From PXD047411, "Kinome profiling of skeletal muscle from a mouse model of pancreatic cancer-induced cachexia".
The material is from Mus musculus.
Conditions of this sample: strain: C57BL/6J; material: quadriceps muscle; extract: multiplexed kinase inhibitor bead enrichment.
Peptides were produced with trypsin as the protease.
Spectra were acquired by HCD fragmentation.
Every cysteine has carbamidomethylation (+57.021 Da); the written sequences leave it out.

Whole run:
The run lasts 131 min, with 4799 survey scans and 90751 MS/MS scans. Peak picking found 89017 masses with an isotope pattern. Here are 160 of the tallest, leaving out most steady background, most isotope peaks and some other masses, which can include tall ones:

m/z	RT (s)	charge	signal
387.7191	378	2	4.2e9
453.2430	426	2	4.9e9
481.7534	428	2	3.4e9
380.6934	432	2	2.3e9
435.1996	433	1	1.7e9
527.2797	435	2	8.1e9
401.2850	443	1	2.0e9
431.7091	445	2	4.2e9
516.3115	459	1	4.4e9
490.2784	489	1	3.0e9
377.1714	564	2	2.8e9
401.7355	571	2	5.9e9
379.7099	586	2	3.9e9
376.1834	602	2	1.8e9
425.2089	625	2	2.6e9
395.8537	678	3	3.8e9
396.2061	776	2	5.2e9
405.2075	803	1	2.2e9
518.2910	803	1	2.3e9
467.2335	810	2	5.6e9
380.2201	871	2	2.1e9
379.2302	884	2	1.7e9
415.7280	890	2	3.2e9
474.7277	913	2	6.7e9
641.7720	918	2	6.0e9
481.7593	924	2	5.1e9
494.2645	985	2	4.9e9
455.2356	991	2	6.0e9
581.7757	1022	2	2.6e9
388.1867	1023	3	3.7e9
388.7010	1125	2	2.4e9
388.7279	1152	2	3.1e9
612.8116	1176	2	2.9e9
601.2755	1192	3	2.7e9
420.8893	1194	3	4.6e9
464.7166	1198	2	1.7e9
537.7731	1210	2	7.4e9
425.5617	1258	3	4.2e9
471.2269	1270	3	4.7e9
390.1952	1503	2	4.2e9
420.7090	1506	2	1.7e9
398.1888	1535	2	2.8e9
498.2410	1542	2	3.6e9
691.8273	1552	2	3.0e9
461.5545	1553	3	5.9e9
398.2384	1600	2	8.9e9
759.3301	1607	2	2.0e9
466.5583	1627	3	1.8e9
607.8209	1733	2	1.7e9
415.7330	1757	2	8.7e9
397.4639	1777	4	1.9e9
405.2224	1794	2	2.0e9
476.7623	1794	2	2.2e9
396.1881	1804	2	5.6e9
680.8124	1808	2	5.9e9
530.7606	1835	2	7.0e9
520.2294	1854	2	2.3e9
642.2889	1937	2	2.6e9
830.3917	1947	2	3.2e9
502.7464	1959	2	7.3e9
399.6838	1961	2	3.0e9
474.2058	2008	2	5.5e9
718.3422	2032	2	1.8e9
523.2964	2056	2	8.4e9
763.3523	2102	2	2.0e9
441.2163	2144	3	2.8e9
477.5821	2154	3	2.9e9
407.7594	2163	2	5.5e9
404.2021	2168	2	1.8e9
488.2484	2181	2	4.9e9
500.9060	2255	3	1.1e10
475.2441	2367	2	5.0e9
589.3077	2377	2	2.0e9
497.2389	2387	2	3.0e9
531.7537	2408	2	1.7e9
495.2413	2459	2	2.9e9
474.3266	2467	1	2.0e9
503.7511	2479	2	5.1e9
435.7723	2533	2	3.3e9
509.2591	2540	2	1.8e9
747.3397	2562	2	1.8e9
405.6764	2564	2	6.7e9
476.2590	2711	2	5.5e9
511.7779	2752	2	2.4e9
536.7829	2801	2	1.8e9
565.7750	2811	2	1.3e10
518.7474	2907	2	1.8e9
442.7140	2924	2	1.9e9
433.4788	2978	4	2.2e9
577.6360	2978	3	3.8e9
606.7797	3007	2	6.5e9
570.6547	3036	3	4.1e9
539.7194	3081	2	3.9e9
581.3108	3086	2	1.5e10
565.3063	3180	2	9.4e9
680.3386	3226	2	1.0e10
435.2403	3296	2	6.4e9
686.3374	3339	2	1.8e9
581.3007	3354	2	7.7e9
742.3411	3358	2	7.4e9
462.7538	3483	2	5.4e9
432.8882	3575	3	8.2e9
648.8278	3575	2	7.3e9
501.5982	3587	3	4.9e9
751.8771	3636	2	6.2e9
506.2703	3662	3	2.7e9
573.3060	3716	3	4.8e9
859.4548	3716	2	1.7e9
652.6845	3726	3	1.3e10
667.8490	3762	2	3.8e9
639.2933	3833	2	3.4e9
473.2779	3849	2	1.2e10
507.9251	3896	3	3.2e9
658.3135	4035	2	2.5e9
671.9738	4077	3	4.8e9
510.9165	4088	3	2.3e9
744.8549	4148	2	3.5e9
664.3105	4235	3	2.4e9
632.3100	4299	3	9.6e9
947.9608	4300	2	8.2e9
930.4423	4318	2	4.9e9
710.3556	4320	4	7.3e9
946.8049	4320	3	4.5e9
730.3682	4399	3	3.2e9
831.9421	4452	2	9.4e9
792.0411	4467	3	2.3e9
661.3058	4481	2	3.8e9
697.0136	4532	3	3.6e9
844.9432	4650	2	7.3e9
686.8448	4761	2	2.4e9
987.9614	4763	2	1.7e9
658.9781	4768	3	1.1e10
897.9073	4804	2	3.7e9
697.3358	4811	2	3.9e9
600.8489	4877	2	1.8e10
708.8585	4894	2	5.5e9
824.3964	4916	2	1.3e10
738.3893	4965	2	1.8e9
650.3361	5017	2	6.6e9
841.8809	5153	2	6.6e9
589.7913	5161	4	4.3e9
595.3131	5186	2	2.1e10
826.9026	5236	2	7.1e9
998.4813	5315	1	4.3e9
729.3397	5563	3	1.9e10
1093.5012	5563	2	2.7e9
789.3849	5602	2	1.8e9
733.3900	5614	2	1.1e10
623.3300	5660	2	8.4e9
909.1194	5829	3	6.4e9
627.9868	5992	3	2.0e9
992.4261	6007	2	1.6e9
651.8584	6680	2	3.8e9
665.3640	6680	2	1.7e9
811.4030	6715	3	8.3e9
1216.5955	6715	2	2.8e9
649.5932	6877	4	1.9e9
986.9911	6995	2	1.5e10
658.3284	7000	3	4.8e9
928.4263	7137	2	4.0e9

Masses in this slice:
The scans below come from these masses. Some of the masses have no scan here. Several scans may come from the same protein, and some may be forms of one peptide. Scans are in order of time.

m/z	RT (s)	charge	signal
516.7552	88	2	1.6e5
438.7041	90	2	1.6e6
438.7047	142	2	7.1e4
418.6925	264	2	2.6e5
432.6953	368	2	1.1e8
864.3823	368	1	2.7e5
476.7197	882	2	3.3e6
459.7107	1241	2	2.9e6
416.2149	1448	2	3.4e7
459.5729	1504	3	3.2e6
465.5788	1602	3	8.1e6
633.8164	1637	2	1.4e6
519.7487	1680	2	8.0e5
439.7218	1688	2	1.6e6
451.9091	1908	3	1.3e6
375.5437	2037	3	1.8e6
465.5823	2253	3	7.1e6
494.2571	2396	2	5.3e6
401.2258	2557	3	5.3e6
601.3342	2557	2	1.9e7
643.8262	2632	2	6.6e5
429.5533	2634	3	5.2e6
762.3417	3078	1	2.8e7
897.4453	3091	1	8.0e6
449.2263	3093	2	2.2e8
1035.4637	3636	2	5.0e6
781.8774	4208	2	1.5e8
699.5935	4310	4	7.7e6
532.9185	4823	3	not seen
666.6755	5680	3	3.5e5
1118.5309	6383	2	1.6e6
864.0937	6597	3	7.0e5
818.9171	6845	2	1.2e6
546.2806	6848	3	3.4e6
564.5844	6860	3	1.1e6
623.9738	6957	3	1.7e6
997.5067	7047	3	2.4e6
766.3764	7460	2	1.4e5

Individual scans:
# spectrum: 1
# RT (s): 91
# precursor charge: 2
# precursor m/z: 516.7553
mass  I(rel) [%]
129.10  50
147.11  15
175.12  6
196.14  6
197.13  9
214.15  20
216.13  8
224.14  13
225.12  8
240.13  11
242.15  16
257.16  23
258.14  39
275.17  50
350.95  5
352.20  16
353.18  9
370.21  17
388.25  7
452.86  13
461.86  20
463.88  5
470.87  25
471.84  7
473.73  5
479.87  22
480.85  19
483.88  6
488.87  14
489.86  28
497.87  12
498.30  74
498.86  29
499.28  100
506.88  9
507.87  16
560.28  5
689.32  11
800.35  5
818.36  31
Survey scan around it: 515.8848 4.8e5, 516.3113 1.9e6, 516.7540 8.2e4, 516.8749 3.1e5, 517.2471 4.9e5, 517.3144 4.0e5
Interpretation: REEEDAKR
Probability: 50%
Source protein: Troponin T, fast skeletal muscle (Tnnt3, Q9QZ47), if the peptide is right
What each peak is: 175.12: y1

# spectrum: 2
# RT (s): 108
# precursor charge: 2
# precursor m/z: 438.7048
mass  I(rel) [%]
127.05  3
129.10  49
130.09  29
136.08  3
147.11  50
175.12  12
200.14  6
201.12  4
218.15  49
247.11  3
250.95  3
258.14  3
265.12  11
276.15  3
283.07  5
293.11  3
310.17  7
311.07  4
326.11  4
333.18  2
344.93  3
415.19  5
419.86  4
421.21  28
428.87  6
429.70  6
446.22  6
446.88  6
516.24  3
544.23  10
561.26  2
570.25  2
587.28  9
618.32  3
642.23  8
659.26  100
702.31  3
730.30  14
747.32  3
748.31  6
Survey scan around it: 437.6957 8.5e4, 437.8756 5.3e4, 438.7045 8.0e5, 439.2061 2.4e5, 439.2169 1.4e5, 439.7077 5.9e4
Interpretation: REEEDAK
Probability: 99%
Source protein: Troponin T, fast skeletal muscle (Tnnt3, Q9QZ47)
What each peak is: 129.10: y1-H2O, 130.09: y1-NH3, 147.11: y1, 200.14: y2-H2O, 201.12: y2-NH3, 218.15: y2, 333.18: y3, 415.19: b3, 429.70: prec-H2O++, 516.24: a4, 544.23: b4, 642.23: b5-NH3, 659.26: b5, 702.31: a6, 730.30: b6

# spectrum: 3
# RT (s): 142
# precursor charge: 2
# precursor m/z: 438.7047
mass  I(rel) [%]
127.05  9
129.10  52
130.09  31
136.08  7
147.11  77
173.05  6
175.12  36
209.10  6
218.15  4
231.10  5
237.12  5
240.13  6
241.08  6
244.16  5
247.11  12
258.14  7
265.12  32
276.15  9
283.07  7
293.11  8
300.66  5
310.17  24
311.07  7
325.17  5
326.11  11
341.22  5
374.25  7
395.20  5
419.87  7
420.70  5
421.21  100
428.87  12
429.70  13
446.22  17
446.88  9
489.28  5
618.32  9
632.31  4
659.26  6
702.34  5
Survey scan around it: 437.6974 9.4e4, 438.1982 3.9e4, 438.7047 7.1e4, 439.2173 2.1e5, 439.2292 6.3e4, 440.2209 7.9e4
Interpretation: EEEDAKR
Probability: 90%
Source protein: Troponin T, fast skeletal muscle (Tnnt3, Q9QZ47)
What each peak is: 175.12: y1, 231.10: a2, 241.08: b2-H2O, 300.66: y5-H2O++, 374.25: y3, 429.70: prec-H2O++, 489.28: y4, 618.32: y5

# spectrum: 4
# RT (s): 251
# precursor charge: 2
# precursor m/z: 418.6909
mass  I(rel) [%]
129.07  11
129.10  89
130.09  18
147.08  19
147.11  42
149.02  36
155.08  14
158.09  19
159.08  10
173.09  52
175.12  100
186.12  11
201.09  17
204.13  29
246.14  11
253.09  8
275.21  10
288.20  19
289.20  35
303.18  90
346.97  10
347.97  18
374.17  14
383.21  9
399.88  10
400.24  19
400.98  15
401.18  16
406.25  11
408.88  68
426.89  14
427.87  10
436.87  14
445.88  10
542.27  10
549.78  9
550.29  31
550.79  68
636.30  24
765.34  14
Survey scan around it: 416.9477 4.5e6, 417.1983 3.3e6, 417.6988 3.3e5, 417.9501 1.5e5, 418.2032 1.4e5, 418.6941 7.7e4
Interpretation: AEDDMKK
Probability: 99%
Source protein: Troponin T, fast skeletal muscle (Tnnt3, Q9QZ47)
What each peak is: 129.10: y1-H2O, 130.09: y1-NH3, 147.11: y1, 173.09: a2, 201.09: b2, 275.21: y2, 374.17: y6-H2O++, 406.25: y3, 636.30: y5, 765.34: y6

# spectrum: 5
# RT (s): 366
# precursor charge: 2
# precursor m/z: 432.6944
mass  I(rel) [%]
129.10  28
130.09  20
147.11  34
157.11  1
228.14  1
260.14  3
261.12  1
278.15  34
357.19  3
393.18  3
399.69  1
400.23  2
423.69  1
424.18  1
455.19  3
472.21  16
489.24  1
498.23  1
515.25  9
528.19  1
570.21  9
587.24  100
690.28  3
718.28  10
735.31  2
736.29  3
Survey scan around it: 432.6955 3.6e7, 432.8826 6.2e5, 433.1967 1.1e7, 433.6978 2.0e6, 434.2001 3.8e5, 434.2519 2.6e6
Interpretation: RAEDDMK
Probability: 99%
Source protein: Troponin T, fast skeletal muscle (Tnnt3, Q9QZ47)
What each peak is: 129.10: y1-H2O, 130.09: y1-NH3, 147.11: y1, 228.14: b2, 260.14: y2-H2O, 261.12: y2-NH3, 278.15: y2, 357.19: b3, 393.18: y3, 423.69: prec-H2O++, 424.18: prec-NH3++, 455.19: b4-NH3, 472.21: b4, 570.21: b5-NH3, 587.24: b5, 690.28: a6, 718.28: b6

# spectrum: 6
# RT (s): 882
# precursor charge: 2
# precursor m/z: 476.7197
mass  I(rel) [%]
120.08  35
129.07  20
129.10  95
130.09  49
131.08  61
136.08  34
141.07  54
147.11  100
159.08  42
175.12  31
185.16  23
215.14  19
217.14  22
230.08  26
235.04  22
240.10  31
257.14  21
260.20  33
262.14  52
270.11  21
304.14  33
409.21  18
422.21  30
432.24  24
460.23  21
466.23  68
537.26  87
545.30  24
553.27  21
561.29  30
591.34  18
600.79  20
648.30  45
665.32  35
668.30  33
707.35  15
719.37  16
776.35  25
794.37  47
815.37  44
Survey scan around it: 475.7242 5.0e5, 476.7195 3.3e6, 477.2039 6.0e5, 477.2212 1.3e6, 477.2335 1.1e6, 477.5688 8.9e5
Interpretation: GTEQAGFDK
Probability: 99%
Source protein: Synemin (Synm, Q70IV5)
What each peak is: 120.08: immonium F, 129.07: internal AG, 129.10: y1-H2O, 130.09: y1-NH3, 131.08: a2, 141.07: b2-H2O, 147.11: y1, 159.08: b2, 262.14: y2, 270.11: b3-H2O, 409.21: y3, 466.23: y4, 537.26: y5, 648.30: y6-NH3, 665.32: y6, 776.35: y7-H2O, 794.37: y7

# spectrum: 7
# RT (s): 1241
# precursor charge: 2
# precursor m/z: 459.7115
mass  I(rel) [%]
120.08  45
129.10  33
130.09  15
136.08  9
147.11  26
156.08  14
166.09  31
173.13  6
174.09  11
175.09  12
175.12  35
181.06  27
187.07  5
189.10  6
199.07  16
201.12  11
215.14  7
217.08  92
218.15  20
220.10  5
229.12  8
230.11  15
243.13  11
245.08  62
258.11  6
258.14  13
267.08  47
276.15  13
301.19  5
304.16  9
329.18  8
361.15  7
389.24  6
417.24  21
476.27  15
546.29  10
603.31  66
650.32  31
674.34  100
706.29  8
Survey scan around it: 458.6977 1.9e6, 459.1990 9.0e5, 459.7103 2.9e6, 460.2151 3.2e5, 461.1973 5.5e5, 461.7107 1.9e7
Interpretation: DEAGEIER
Probability: 99%
Source protein: Synemin (Synm, Q70IV5)
What each peak is: 175.12: y1, 187.07: internal GE, 215.14: internal EI-CO, 217.08: a2, 243.13: internal EI, 245.08: b2, 258.11: internal EAG, 304.16: y2, 417.24: y3, 546.29: y4, 603.31: y5, 674.34: y6

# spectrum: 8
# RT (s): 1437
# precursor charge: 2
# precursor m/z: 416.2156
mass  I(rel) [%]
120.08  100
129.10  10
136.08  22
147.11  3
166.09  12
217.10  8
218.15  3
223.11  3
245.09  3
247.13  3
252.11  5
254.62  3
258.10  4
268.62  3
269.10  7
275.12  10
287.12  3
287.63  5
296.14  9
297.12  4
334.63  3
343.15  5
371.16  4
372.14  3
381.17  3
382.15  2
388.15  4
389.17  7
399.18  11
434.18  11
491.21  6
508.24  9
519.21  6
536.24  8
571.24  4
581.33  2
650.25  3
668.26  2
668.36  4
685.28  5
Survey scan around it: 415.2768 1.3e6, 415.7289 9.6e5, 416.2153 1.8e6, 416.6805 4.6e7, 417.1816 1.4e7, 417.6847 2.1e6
Interpretation: YSSYLAK
Probability: 75%
Source protein: Troponin T, fast skeletal muscle (Tnnt3, Q9QZ47), if the peptide is right
What each peak is: 129.10: y1-H2O, 136.08: immonium Y, 147.11: y1, 218.15: y2, 223.11: a2, 581.33: y5, 668.36: y6

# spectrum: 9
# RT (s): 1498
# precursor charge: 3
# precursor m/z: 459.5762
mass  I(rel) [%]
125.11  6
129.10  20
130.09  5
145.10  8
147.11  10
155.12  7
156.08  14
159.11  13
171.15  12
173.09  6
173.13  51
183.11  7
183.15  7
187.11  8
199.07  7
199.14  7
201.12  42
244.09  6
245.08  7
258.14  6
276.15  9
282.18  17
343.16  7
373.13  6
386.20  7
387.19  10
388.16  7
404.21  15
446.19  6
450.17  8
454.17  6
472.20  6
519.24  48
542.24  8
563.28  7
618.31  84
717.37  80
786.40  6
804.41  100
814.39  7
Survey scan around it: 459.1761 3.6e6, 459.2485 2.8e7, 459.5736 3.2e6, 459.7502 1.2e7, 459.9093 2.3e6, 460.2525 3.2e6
Interpretation: KPLNIDHLSDD(-h2o)K
Probability: 10%
Close rivals: KPLNIDHLSD(-h2o)DK - 10%; KPLNIDHLS(-h2o)DDK - 5%
Source protein: Troponin T, fast skeletal muscle (Tnnt3, Q9QZ47), if the peptide is right
What each peak is, taking the likeliest candidate: 129.10: y1-H2O, 130.09: y1-NH3, 147.11: y1, 446.19: y4, 542.24: y5-NH3

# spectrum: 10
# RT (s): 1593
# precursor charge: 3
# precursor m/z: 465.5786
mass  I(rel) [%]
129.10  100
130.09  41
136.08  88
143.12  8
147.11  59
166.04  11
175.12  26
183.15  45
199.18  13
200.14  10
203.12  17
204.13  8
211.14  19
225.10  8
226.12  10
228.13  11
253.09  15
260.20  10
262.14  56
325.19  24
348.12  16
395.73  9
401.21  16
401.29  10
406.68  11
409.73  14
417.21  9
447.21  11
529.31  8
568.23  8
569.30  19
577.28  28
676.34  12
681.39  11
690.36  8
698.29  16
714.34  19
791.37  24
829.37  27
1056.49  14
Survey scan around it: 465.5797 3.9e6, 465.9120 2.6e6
Interpretation: KPLNIDHLSDDK
Probability: 99%
Source protein: Troponin T, fast skeletal muscle (Tnnt3, Q9QZ47)
What each peak is: 129.10: y1-H2O, 130.09: y1-NH3, 147.11: y1, 262.14: y2, 325.19: internal PLN, 401.21: b7-NH3++, 409.73: b7++, 577.28: y5, 681.39: b6, 690.36: internal PLNIDH, 714.34: y6, 829.37: y7, 1056.49: y9

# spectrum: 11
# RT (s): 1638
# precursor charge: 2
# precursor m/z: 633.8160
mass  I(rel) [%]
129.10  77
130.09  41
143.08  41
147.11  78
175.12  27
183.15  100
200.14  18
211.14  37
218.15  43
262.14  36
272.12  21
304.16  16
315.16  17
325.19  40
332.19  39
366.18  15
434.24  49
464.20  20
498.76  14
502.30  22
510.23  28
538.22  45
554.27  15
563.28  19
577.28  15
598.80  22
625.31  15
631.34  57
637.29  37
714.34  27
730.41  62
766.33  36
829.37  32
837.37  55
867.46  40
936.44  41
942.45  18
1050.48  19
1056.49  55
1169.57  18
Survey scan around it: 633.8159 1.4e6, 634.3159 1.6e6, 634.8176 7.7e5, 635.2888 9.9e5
Compared with scan 10, the neutral mass is about 128.10 Da lighter. Shared peaks include that scan's y1, y2, y5, y6, y7 and y9.
Interpretation: PLNIDHLSDDK
Probability: 99%
Source protein: Troponin T, fast skeletal muscle (Tnnt3, Q9QZ47)
What each peak is: 129.10: y1-H2O, 130.09: y1-NH3, 147.11: y1, 183.15: a2, 211.14: b2, 262.14: y2, 325.19: b3, 366.18: internal IDH, 464.20: y4, 577.28: y5, 625.31: prec-NH3++, 714.34: y6, 829.37: y7, 942.45: y8, 1056.49: y9, 1169.57: y10

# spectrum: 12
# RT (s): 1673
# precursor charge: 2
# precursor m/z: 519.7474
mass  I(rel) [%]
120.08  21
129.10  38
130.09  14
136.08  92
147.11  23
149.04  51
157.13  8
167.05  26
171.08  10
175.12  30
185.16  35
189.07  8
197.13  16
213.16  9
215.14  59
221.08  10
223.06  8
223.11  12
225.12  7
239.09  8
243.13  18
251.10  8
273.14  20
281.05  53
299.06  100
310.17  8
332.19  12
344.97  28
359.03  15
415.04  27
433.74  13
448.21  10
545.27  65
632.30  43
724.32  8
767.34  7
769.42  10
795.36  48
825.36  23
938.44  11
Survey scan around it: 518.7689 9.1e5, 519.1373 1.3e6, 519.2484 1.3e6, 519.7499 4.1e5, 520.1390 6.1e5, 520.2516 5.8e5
Interpretation: ELYSPSGER selected as M+1
Probability: 99%
Source protein: Synemin (Synm, Q70IV5)
What each peak is: 136.08: immonium Y, 175.12: y1, 215.14: a2, 225.12: b2-H2O, 243.13: b2, 273.14: y5++, 448.21: y4, 545.27: y5, 632.30: y6, 795.36: y7

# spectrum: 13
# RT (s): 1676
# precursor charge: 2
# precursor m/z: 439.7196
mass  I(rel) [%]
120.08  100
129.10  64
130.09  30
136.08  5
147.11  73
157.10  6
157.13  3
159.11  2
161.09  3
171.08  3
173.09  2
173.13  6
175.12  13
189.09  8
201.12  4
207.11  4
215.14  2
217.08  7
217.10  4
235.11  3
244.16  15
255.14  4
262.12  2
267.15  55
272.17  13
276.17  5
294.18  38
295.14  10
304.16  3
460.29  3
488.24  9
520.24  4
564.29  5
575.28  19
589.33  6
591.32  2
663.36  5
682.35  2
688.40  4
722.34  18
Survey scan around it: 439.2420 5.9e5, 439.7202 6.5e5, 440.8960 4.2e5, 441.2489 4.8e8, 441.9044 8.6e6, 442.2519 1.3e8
Interpretation: GVFSSEPR
Probability: 99%
Source protein: Synemin (Synm, Q70IV5)
What each peak is: 120.08: immonium F, 129.10: a2, 157.10: b2, 175.12: y1, 189.09: internal SE-CO, 207.11: internal FS-CO, 217.08: internal SE, 217.10: internal FS-H2O, 235.11: internal FS, 255.14: y2-NH3, 272.17: y2, 276.17: a3, 304.16: b3, 488.24: y4, 575.28: y5, 722.34: y6

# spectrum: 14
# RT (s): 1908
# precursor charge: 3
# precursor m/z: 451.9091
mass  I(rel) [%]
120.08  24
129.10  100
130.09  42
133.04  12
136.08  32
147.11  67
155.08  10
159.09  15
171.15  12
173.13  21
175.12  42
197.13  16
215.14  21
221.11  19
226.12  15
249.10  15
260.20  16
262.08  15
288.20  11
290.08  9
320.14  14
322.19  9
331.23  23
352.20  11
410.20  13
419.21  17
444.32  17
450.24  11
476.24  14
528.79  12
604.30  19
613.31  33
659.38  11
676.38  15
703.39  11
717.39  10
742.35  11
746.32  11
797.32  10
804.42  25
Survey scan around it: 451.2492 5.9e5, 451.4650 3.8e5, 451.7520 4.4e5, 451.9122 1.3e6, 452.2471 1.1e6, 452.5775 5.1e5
Interpretation: KKEEEELIALK, carrying an aluminium ion in place of three protons (+23.958 Da) at an undetermined site
Probability: 90%
Source protein: Troponin T, fast skeletal muscle (Tnnt3, Q9QZ47) (or a close relative)
What each peak is: 129.10: b2++, 130.09: y1-NH3, 147.11: y1, 260.20: y2, 331.23: y3, 410.20: b3, 444.32: y4, 613.31: y10++, 797.32: b6

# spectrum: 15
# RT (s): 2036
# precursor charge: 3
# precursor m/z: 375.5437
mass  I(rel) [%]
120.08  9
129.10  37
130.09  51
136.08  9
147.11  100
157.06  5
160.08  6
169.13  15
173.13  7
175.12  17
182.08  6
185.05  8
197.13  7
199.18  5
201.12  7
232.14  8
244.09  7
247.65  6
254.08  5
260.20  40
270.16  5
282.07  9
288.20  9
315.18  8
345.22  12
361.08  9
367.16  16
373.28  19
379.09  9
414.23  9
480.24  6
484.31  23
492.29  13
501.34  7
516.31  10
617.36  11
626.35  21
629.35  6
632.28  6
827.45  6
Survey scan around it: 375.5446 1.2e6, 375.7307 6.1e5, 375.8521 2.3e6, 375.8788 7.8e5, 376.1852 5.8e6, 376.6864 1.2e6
Interpretation: PVTPTHGFLR
Probability: 98%
Source protein: Synemin (Synm, Q70IV5)
What each peak is: 120.08: immonium F, 169.13: a2, 175.12: y1, 197.13: b2, 288.20: y2, 315.18: y5++, 414.23: y7++, 492.29: y4, 629.35: y5, 827.45: y7

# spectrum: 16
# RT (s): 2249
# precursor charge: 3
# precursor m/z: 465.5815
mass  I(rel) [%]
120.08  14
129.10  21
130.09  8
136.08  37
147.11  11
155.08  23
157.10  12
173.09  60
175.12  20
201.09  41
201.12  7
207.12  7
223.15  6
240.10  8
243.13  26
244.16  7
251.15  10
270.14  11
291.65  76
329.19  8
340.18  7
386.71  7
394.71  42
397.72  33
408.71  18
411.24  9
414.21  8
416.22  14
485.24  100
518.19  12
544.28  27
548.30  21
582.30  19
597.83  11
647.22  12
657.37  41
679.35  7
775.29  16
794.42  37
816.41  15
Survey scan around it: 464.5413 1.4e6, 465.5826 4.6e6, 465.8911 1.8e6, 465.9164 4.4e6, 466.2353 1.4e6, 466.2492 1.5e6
Interpretation: AEVSTIHLQSPGR
Probability: 99%
Source protein: Synemin (Synm, Q70IV5)
What each peak is: 173.09: a2, 175.12: y1, 201.09: b2, 329.19: y3, 397.72: y7++, 416.22: y4, 544.28: y5, 548.30: y10++, 597.83: y11++, 657.37: y6, 794.42: y7

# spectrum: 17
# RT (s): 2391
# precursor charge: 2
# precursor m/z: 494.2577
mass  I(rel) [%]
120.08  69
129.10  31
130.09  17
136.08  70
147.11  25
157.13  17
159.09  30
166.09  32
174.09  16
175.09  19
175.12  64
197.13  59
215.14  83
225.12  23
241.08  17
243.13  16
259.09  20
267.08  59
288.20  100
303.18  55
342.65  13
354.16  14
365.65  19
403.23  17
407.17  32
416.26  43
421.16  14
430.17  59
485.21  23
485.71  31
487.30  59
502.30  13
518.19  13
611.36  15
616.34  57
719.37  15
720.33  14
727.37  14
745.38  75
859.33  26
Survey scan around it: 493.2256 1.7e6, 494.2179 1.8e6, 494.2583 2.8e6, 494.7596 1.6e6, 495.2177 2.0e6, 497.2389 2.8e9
Interpretation: ELEEALGAR
Probability: 99%
Source protein: Synemin (Synm, Q70IV5)
What each peak is: 175.12: y1, 215.14: a2, 225.12: b2-H2O, 243.13: b2, 303.18: y3, 354.16: b3-H2O, 416.26: y4, 487.30: y5, 616.34: y6, 727.37: y7-H2O, 745.38: y7

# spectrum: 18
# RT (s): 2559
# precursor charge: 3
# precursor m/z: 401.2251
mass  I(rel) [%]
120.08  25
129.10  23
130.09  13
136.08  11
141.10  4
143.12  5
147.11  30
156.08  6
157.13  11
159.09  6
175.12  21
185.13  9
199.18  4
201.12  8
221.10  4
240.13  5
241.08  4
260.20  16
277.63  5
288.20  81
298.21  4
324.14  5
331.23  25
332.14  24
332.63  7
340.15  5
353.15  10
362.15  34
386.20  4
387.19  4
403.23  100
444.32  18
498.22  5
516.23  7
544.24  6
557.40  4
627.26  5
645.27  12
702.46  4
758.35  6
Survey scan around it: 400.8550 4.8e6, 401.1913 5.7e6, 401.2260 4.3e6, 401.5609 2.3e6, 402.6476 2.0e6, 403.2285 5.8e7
Compared with scan 14, the neutral mass is about 152.05 Da lighter. The peaks in common include that scan's y1, y2, y3 and y4. Shifted by that mass: scan 14's b6 to 645.27 (b5 here).
Interpretation: KEEEELIALK
Probability: 99%
Source protein: Troponin T, fast skeletal muscle (Tnnt3, Q9QZ47) (or a close relative)
What each peak is: 129.10: y1-H2O, 130.09: y1-NH3, 147.11: y1, 240.13: b2-H2O, 260.20: y2, 298.21: internal LIA, 331.23: y3, 387.19: b3, 444.32: y4, 498.22: b4-H2O, 516.23: b4, 557.40: y5, 627.26: b5-H2O, 645.27: b5, 758.35: b6

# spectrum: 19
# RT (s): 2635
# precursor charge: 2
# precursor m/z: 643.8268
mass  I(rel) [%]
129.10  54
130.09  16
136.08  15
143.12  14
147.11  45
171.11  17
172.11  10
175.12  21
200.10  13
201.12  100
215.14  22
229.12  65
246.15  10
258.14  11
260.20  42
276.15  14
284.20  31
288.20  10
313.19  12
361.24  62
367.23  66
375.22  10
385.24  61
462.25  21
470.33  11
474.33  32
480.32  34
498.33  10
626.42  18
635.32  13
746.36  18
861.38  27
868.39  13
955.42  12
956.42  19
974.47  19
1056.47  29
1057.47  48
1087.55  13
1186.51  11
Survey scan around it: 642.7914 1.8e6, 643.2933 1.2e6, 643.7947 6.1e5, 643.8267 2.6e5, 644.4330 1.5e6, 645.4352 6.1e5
Interpretation: QALIDSHFEAR
Probability: 90%
Source protein: Troponin T, fast skeletal muscle (Tnnt3, Q9QZ47)
What each peak is: 172.11: a2, 175.12: y1, 200.10: b2, 246.15: y2, 313.19: b3, 746.36: y6, 861.38: y7, 974.47: y8, 1087.55: y9

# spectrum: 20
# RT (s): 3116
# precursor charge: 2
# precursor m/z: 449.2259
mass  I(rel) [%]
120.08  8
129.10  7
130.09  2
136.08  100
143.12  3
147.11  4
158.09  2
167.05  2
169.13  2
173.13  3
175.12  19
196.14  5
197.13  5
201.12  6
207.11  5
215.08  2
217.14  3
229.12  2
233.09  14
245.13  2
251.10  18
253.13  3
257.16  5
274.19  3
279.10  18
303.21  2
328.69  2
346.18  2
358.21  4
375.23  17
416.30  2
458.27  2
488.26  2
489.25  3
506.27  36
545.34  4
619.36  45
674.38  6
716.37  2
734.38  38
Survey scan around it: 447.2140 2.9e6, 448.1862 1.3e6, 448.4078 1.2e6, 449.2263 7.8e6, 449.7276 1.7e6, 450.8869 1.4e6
Interpretation: YDIMTVR
Probability: 99%
Source protein: a variant or close relative of Troponin T, fast skeletal muscle (Tnnt3, Q9QZ47)
What each peak is: 136.08: immonium Y, 158.09: y1-NH3, 173.13: internal TV-CO, 175.12: y1, 201.12: internal TV, 229.12: internal DI, 245.13: y4-NH3++, 251.10: a2, 257.16: y2-NH3, 274.19: y2, 279.10: b2, 346.18: internal IMT, 358.21: y3-NH3, 375.23: y3, 488.26: y4-H2O, 489.25: y4-NH3, 506.27: y4, 619.36: y5, 716.37: y6-H2O, 734.38: y6

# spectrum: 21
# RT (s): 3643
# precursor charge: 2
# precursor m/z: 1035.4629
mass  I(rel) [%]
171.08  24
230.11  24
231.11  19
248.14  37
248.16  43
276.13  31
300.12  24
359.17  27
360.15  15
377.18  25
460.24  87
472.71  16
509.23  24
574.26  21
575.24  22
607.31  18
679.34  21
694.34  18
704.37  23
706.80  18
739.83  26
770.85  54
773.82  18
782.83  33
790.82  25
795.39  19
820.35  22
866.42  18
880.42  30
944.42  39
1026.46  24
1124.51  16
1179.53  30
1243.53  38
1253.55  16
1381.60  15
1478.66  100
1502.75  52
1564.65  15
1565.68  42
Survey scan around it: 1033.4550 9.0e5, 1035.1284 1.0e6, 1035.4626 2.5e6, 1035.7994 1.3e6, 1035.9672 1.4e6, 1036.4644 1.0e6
Interpretation: QFTQSPGAEEEATSFPDTK
Probability: 99%
Source protein: Synemin (Synm, Q70IV5)
What each peak is: 230.11: internal TQ, 248.14: a2, 248.16: y2, 276.13: b2, 359.17: b3-H2O, 360.15: b3-NH3, 377.18: b3, 460.24: y4, 574.26: b5-H2O, 575.24: b5-NH3, 607.31: y5, 694.34: y6, 739.83: y14++, 795.39: y7, 866.42: y8, 1026.46: prec-H2O++, 1124.51: y10, 1253.55: y11, 1381.60: y13, 1478.66: y14, 1565.68: y15

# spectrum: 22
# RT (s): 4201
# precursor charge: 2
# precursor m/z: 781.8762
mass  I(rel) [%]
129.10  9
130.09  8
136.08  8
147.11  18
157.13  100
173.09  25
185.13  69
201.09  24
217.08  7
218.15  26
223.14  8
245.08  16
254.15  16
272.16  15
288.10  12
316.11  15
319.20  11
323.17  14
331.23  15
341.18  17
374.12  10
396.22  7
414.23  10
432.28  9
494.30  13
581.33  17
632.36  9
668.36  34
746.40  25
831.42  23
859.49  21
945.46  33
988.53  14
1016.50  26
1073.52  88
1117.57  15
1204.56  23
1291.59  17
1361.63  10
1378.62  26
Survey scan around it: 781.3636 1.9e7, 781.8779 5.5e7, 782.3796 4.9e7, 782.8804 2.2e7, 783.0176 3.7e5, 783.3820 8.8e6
Interpretation: ALSSMGANYSSYLAK
Probability: 99%
Source protein: Troponin T, fast skeletal muscle (Tnnt3, Q9QZ47)
What each peak is: 129.10: y1-H2O, 130.09: y1-NH3, 136.08: immonium Y, 147.11: y1, 157.13: a2, 185.13: b2, 218.15: y2, 254.15: b3-H2O, 272.16: b3, 331.23: y3, 341.18: b4-H2O, 494.30: y4, 581.33: y5, 668.36: y6, 831.42: y7, 945.46: y8, 1016.50: y9, 1073.52: y10, 1204.56: y11, 1291.59: y12, 1378.62: y13
Probable co-eluting peptide: AEDEEEINAELTAK/2 at m/z 781.36, with 201.09: b2, 316.11: b3, 319.20: y3, 432.28: y4, 632.36: y6, 746.40: y7, 859.49: y8, 988.53: y9, 1117.57: y10

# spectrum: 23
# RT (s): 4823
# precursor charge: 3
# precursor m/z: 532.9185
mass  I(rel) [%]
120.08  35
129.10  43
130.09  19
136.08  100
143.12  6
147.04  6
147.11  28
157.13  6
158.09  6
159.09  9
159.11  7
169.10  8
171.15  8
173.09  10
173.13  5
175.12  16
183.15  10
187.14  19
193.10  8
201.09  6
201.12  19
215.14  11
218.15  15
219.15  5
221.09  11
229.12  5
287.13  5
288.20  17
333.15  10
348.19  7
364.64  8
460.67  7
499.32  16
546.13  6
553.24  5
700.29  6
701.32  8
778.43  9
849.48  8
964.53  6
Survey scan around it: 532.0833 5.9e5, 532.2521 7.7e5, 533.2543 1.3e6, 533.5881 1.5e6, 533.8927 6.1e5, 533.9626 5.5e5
Interpretation: not identified

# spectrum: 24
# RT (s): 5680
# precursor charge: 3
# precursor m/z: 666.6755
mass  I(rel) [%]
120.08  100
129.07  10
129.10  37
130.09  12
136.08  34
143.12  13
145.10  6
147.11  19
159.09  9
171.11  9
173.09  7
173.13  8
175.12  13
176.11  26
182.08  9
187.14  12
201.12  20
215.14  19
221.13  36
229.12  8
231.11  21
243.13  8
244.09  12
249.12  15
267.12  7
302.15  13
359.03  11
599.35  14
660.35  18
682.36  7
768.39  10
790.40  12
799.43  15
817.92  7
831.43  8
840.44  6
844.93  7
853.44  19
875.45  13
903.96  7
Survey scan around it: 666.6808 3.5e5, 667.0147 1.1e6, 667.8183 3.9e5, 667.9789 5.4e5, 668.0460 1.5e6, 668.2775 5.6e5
Interpretation: no confident match

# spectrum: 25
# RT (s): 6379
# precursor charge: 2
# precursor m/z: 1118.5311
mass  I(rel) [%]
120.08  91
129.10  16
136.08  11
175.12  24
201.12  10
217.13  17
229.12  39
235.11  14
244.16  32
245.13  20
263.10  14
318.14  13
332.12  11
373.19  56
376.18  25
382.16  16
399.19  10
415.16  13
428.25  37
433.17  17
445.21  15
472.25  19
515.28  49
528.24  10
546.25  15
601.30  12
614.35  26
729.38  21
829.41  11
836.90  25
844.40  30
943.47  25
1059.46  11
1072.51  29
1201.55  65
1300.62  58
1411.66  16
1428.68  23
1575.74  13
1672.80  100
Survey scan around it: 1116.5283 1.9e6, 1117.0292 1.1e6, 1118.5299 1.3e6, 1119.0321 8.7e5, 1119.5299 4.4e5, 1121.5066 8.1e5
Interpretation: IDFSTPFQVEEVDDVSPSPK
Probability: 99%
Source protein: Synemin (Synm, Q70IV5)
What each peak is: 120.08: immonium F, 129.10: y1-H2O, 201.12: a2, 217.13: internal PF-CO, 229.12: b2, 235.11: internal FS, 244.16: y2, 245.13: internal PF, 263.10: internal DF, 373.19: internal PFQ, 376.18: b3, 399.19: internal DVSP, 428.25: y4, 445.21: b4-H2O, 472.25: internal PFQV, 515.28: y5, 528.24: y10-NH3++, 546.25: b5-H2O, 601.30: internal PFQVE, 614.35: y6, 729.38: y7, 836.90: y15++, 844.40: y8, 943.47: y9, 1072.51: y10, 1201.55: y11, 1300.62: y12, 1411.66: y13-NH3, 1428.68: y13, 1575.74: y14, 1672.80: y15

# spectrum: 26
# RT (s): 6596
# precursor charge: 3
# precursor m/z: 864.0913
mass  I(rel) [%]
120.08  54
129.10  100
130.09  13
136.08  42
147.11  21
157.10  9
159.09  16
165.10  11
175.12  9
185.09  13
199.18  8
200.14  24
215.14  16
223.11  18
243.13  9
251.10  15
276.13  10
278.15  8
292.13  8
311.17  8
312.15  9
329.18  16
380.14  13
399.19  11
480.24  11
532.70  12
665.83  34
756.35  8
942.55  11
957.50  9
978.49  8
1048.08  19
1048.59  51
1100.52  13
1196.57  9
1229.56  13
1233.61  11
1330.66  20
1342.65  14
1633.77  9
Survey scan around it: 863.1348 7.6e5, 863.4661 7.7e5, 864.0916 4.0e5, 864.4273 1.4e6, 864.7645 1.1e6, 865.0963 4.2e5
Interpretation: AKELWDTLYQLETDKFEFGEK
Probability: 90%
Source protein: Troponin T, fast skeletal muscle (Tnnt3, Q9QZ47)
What each peak is: 120.08: immonium F, 129.10: y1-H2O, 130.09: y1-NH3, 136.08: immonium Y, 147.11: y1, 159.09: immonium W, 200.14: b2, 311.17: b3-H2O, 312.15: b3-NH3, 329.18: b3, 480.24: y4, 756.35: y6, 957.50: b8, 1100.52: y9, 1229.56: y10, 1342.65: y11, 1633.77: y13

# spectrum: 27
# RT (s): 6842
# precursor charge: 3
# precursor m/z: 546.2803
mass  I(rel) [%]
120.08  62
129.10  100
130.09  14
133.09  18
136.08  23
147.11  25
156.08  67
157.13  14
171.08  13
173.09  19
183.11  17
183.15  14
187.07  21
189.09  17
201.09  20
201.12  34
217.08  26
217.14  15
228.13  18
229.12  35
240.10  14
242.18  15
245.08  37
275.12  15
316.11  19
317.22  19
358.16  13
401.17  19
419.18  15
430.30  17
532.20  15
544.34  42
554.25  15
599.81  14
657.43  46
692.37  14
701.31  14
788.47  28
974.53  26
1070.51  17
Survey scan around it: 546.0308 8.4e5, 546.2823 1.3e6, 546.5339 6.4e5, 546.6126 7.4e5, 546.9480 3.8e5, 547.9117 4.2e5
Interpretation: STETMIGEMINLGLK
Probability: 99%
Source protein: Synemin (Synm, Q70IV5)
What each peak is: 129.10: y1-H2O, 130.09: y1-NH3, 147.11: y1, 171.08: b2-H2O, 189.09: b2, 242.18: y2-H2O, 317.22: y3, 401.17: b4-H2O, 419.18: b4, 430.30: y4, 532.20: b5-H2O, 544.34: y5, 657.43: y6, 788.47: y7, 974.53: y9

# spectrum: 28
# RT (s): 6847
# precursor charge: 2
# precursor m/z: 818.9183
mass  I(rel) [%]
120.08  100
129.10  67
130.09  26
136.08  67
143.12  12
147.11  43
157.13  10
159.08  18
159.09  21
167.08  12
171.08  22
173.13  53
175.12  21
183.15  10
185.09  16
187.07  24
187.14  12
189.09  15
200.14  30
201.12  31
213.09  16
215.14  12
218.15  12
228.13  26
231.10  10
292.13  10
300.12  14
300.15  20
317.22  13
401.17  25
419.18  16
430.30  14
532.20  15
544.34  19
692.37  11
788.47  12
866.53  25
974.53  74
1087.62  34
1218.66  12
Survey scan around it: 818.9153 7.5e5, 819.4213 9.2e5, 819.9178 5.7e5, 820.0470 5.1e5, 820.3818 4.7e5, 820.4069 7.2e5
Same neutral mass as scan 27, in a different charge state and at about the same time. Recurring here: scan 27's b2, b4, y1, y3, y4, y5, y7 and y9.
Interpretation: STETMIGEMINLGLK
Probability: 99%
Source protein: Synemin (Synm, Q70IV5)
What each peak is: 129.10: y1-H2O, 130.09: y1-NH3, 147.11: y1, 171.08: b2-H2O, 189.09: b2, 300.12: b3-H2O, 300.15: internal IGE, 317.22: y3, 401.17: b4-H2O, 419.18: b4, 430.30: y4, 532.20: b5-H2O, 544.34: y5, 788.47: y7, 974.53: y9, 1087.62: y10, 1218.66: y11

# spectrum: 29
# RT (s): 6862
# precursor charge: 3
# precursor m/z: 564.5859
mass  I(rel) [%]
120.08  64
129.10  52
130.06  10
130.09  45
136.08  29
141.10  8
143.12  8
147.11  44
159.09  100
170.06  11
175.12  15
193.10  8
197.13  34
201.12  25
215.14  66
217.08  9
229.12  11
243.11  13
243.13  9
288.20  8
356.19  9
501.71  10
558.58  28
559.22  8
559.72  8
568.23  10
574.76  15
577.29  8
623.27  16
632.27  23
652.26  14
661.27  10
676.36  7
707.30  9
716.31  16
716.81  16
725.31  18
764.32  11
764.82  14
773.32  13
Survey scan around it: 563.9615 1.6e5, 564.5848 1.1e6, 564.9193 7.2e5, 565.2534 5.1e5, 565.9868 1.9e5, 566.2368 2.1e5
Interpretation: unassigned

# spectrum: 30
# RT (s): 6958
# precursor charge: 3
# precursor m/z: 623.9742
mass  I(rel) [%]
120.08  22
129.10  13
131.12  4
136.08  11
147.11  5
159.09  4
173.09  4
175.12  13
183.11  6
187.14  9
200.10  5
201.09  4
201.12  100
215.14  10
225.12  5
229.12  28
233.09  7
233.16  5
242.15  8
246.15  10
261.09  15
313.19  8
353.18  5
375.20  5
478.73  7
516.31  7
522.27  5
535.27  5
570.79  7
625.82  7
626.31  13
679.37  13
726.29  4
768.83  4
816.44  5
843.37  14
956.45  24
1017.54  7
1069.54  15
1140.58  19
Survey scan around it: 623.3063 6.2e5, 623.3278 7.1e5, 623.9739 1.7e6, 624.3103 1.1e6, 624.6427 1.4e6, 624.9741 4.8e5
Interpretation: DLMELQALID(-h2o)SHFEAR
Probability: 60%
Close rivals: DLMELQALIDS(-h2o)HFEAR - 25%
Source protein: Troponin T, fast skeletal muscle (Tnnt3, Q9QZ47)
What each peak is, taking the likeliest candidate: 120.08: immonium F, 173.09: internal EA-CO, 175.12: y1, 200.10: internal QA, 201.09: internal EA, 201.12: a2, 229.12: b2, 233.09: internal ME-CO, 242.15: internal LQ, 246.15: y2, 261.09: internal ME, 313.19: internal LQA, 375.20: y3, 478.73: y8++, 522.27: y4, 535.27: y9++, 570.79: y10++, 625.82: y11-H2O++, 626.31: y11-NH3++, 843.37: y7, 956.45: y8, 1069.54: y9, 1140.58: y10

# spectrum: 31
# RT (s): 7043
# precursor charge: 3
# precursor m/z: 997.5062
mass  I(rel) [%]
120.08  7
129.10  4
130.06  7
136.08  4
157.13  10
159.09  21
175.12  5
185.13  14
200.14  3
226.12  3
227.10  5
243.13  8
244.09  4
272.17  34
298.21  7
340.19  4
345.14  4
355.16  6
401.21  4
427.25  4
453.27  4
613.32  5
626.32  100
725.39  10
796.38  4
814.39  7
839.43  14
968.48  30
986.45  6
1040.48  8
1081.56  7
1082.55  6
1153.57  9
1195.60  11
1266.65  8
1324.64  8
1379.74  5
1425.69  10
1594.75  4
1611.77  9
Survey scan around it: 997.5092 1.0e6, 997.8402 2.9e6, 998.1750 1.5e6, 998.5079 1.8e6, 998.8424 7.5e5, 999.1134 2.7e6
Interpretation: ALLEGESNPEILIWTENIENVPQEPR
Probability: 99%
Source protein: Synemin (Synm, Q70IV5)
What each peak is: 157.13: a2, 159.09: immonium W, 175.12: y1, 185.13: b2, 226.12: internal PQ, 227.10: internal PE, 243.13: internal LE, 244.09: internal EN, 272.17: y2, 298.21: b3, 340.19: internal PEI, 345.14: internal TEN, 355.16: internal PQE, 401.21: y3, 427.25: b4, 453.27: internal PEIL, 613.32: b6, 626.32: y5, 725.39: y6, 796.38: b8-H2O, 814.39: b8, 839.43: y7, 968.48: y8, 1040.48: b10, 1081.56: y9, 1153.57: b11, 1195.60: y10, 1266.65: b12, 1324.64: y11, 1379.74: b13, 1425.69: y12, 1594.75: y13-NH3, 1611.77: y13

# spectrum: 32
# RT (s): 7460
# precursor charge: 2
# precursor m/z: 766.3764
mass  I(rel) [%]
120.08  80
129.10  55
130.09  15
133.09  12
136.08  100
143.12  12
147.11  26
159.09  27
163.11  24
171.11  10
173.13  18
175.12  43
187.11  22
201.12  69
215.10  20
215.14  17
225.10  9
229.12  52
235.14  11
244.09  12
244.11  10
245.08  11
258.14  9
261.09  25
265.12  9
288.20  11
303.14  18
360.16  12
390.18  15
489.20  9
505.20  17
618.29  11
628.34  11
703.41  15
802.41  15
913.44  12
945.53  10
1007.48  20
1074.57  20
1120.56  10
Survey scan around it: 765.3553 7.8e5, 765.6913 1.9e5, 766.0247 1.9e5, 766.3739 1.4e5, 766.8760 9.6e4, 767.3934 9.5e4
Interpretation: DLMELQALIDSHF
Probability: 99%
Source protein: Troponin T, fast skeletal muscle (Tnnt3, Q9QZ47)
What each peak is: 120.08: immonium F, 201.12: a2, 229.12: b2, 303.14: y2, 360.16: b3, 390.18: y3, 489.20: b4, 505.20: y4, 618.29: y5, 802.41: y7, 913.44: y8-NH3

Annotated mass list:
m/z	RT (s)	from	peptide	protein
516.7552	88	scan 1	REEEDAKR (uncertain)	Tnnt3, if the peptide is right
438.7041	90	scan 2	REEEDAK	Tnnt3
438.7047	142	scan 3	EEEDAKR	Tnnt3
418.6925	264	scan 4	AEDDMKK	Tnnt3
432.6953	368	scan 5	RAEDDMK	Tnnt3
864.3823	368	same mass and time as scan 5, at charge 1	RAEDDMK	Tnnt3
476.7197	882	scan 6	GTEQAGFDK	Synm
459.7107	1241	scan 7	DEAGEIER	Synm
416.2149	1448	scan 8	YSSYLAK (uncertain)	Tnnt3, if the peptide is right
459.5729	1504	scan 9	KPLNIDHLSDD(-h2o)K (only a guess)	Tnnt3, if the peptide is right
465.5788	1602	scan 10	KPLNIDHLSDDK	Tnnt3
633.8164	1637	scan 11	PLNIDHLSDDK	Tnnt3
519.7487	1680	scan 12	ELYSPSGER selected as M+1	Synm
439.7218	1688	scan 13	GVFSSEPR	Synm
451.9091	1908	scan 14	KKEEEELIALK plus an aluminium ion in place of three protons (+23.958 Da), site not determined	Tnnt3 (or a close relative)
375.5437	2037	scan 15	PVTPTHGFLR	Synm
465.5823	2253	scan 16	AEVSTIHLQSPGR	Synm
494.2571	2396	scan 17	ELEEALGAR	Synm
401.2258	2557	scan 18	KEEEELIALK	Tnnt3 (or a close relative)
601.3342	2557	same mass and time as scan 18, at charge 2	KEEEELIALK	Tnnt3 (or a close relative)
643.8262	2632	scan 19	QALIDSHFEAR	Tnnt3
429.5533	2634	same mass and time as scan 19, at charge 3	QALIDSHFEAR	Tnnt3
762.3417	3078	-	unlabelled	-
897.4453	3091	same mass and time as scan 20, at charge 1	YDIMTVR	a variant or close relative of Tnnt3
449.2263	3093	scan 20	YDIMTVR	a variant or close relative of Tnnt3
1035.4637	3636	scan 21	QFTQSPGAEEEATSFPDTK	Synm
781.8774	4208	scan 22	ALSSMGANYSSYLAK	Tnnt3
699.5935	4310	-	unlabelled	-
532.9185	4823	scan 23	unlabelled	-
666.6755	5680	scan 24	unlabelled	-
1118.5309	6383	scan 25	IDFSTPFQVEEVDDVSPSPK	Synm
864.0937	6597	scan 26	AKELWDTLYQLETDKFEFGEK	Tnnt3
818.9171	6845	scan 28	STETMIGEMINLGLK	Synm
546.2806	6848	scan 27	STETMIGEMINLGLK	Synm
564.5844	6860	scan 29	unlabelled	-
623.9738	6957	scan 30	DLMELQALID(-h2o)SHFEAR (site uncertain)	Tnnt3
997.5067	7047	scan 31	ALLEGESNPEILIWTENIENVPQEPR	Synm
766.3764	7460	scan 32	DLMELQALIDSHF	Tnnt3

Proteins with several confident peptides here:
- Scans 2, 3, 4, 5, 10, 11, 14, 18, 19, 20, 22, 26, 30 and 32: 14 peptides of Troponin T, fast skeletal muscle (Tnnt3, Q9QZ47) or of its close relatives. Scans 1, 8 and 9 may belong here too.
- Scans 6, 7, 12, 13, 15, 16, 17, 21, 25, 27, 28 and 31: 11 peptides of Synemin (Synm, Q70IV5). These scans cover residues 119-127, 313-338, 428-437, 590-602, 651-669, 723-737, 763-782, 939-946, 1022-1029, 1072-1080 and 1514-1522 of its 1561 residues.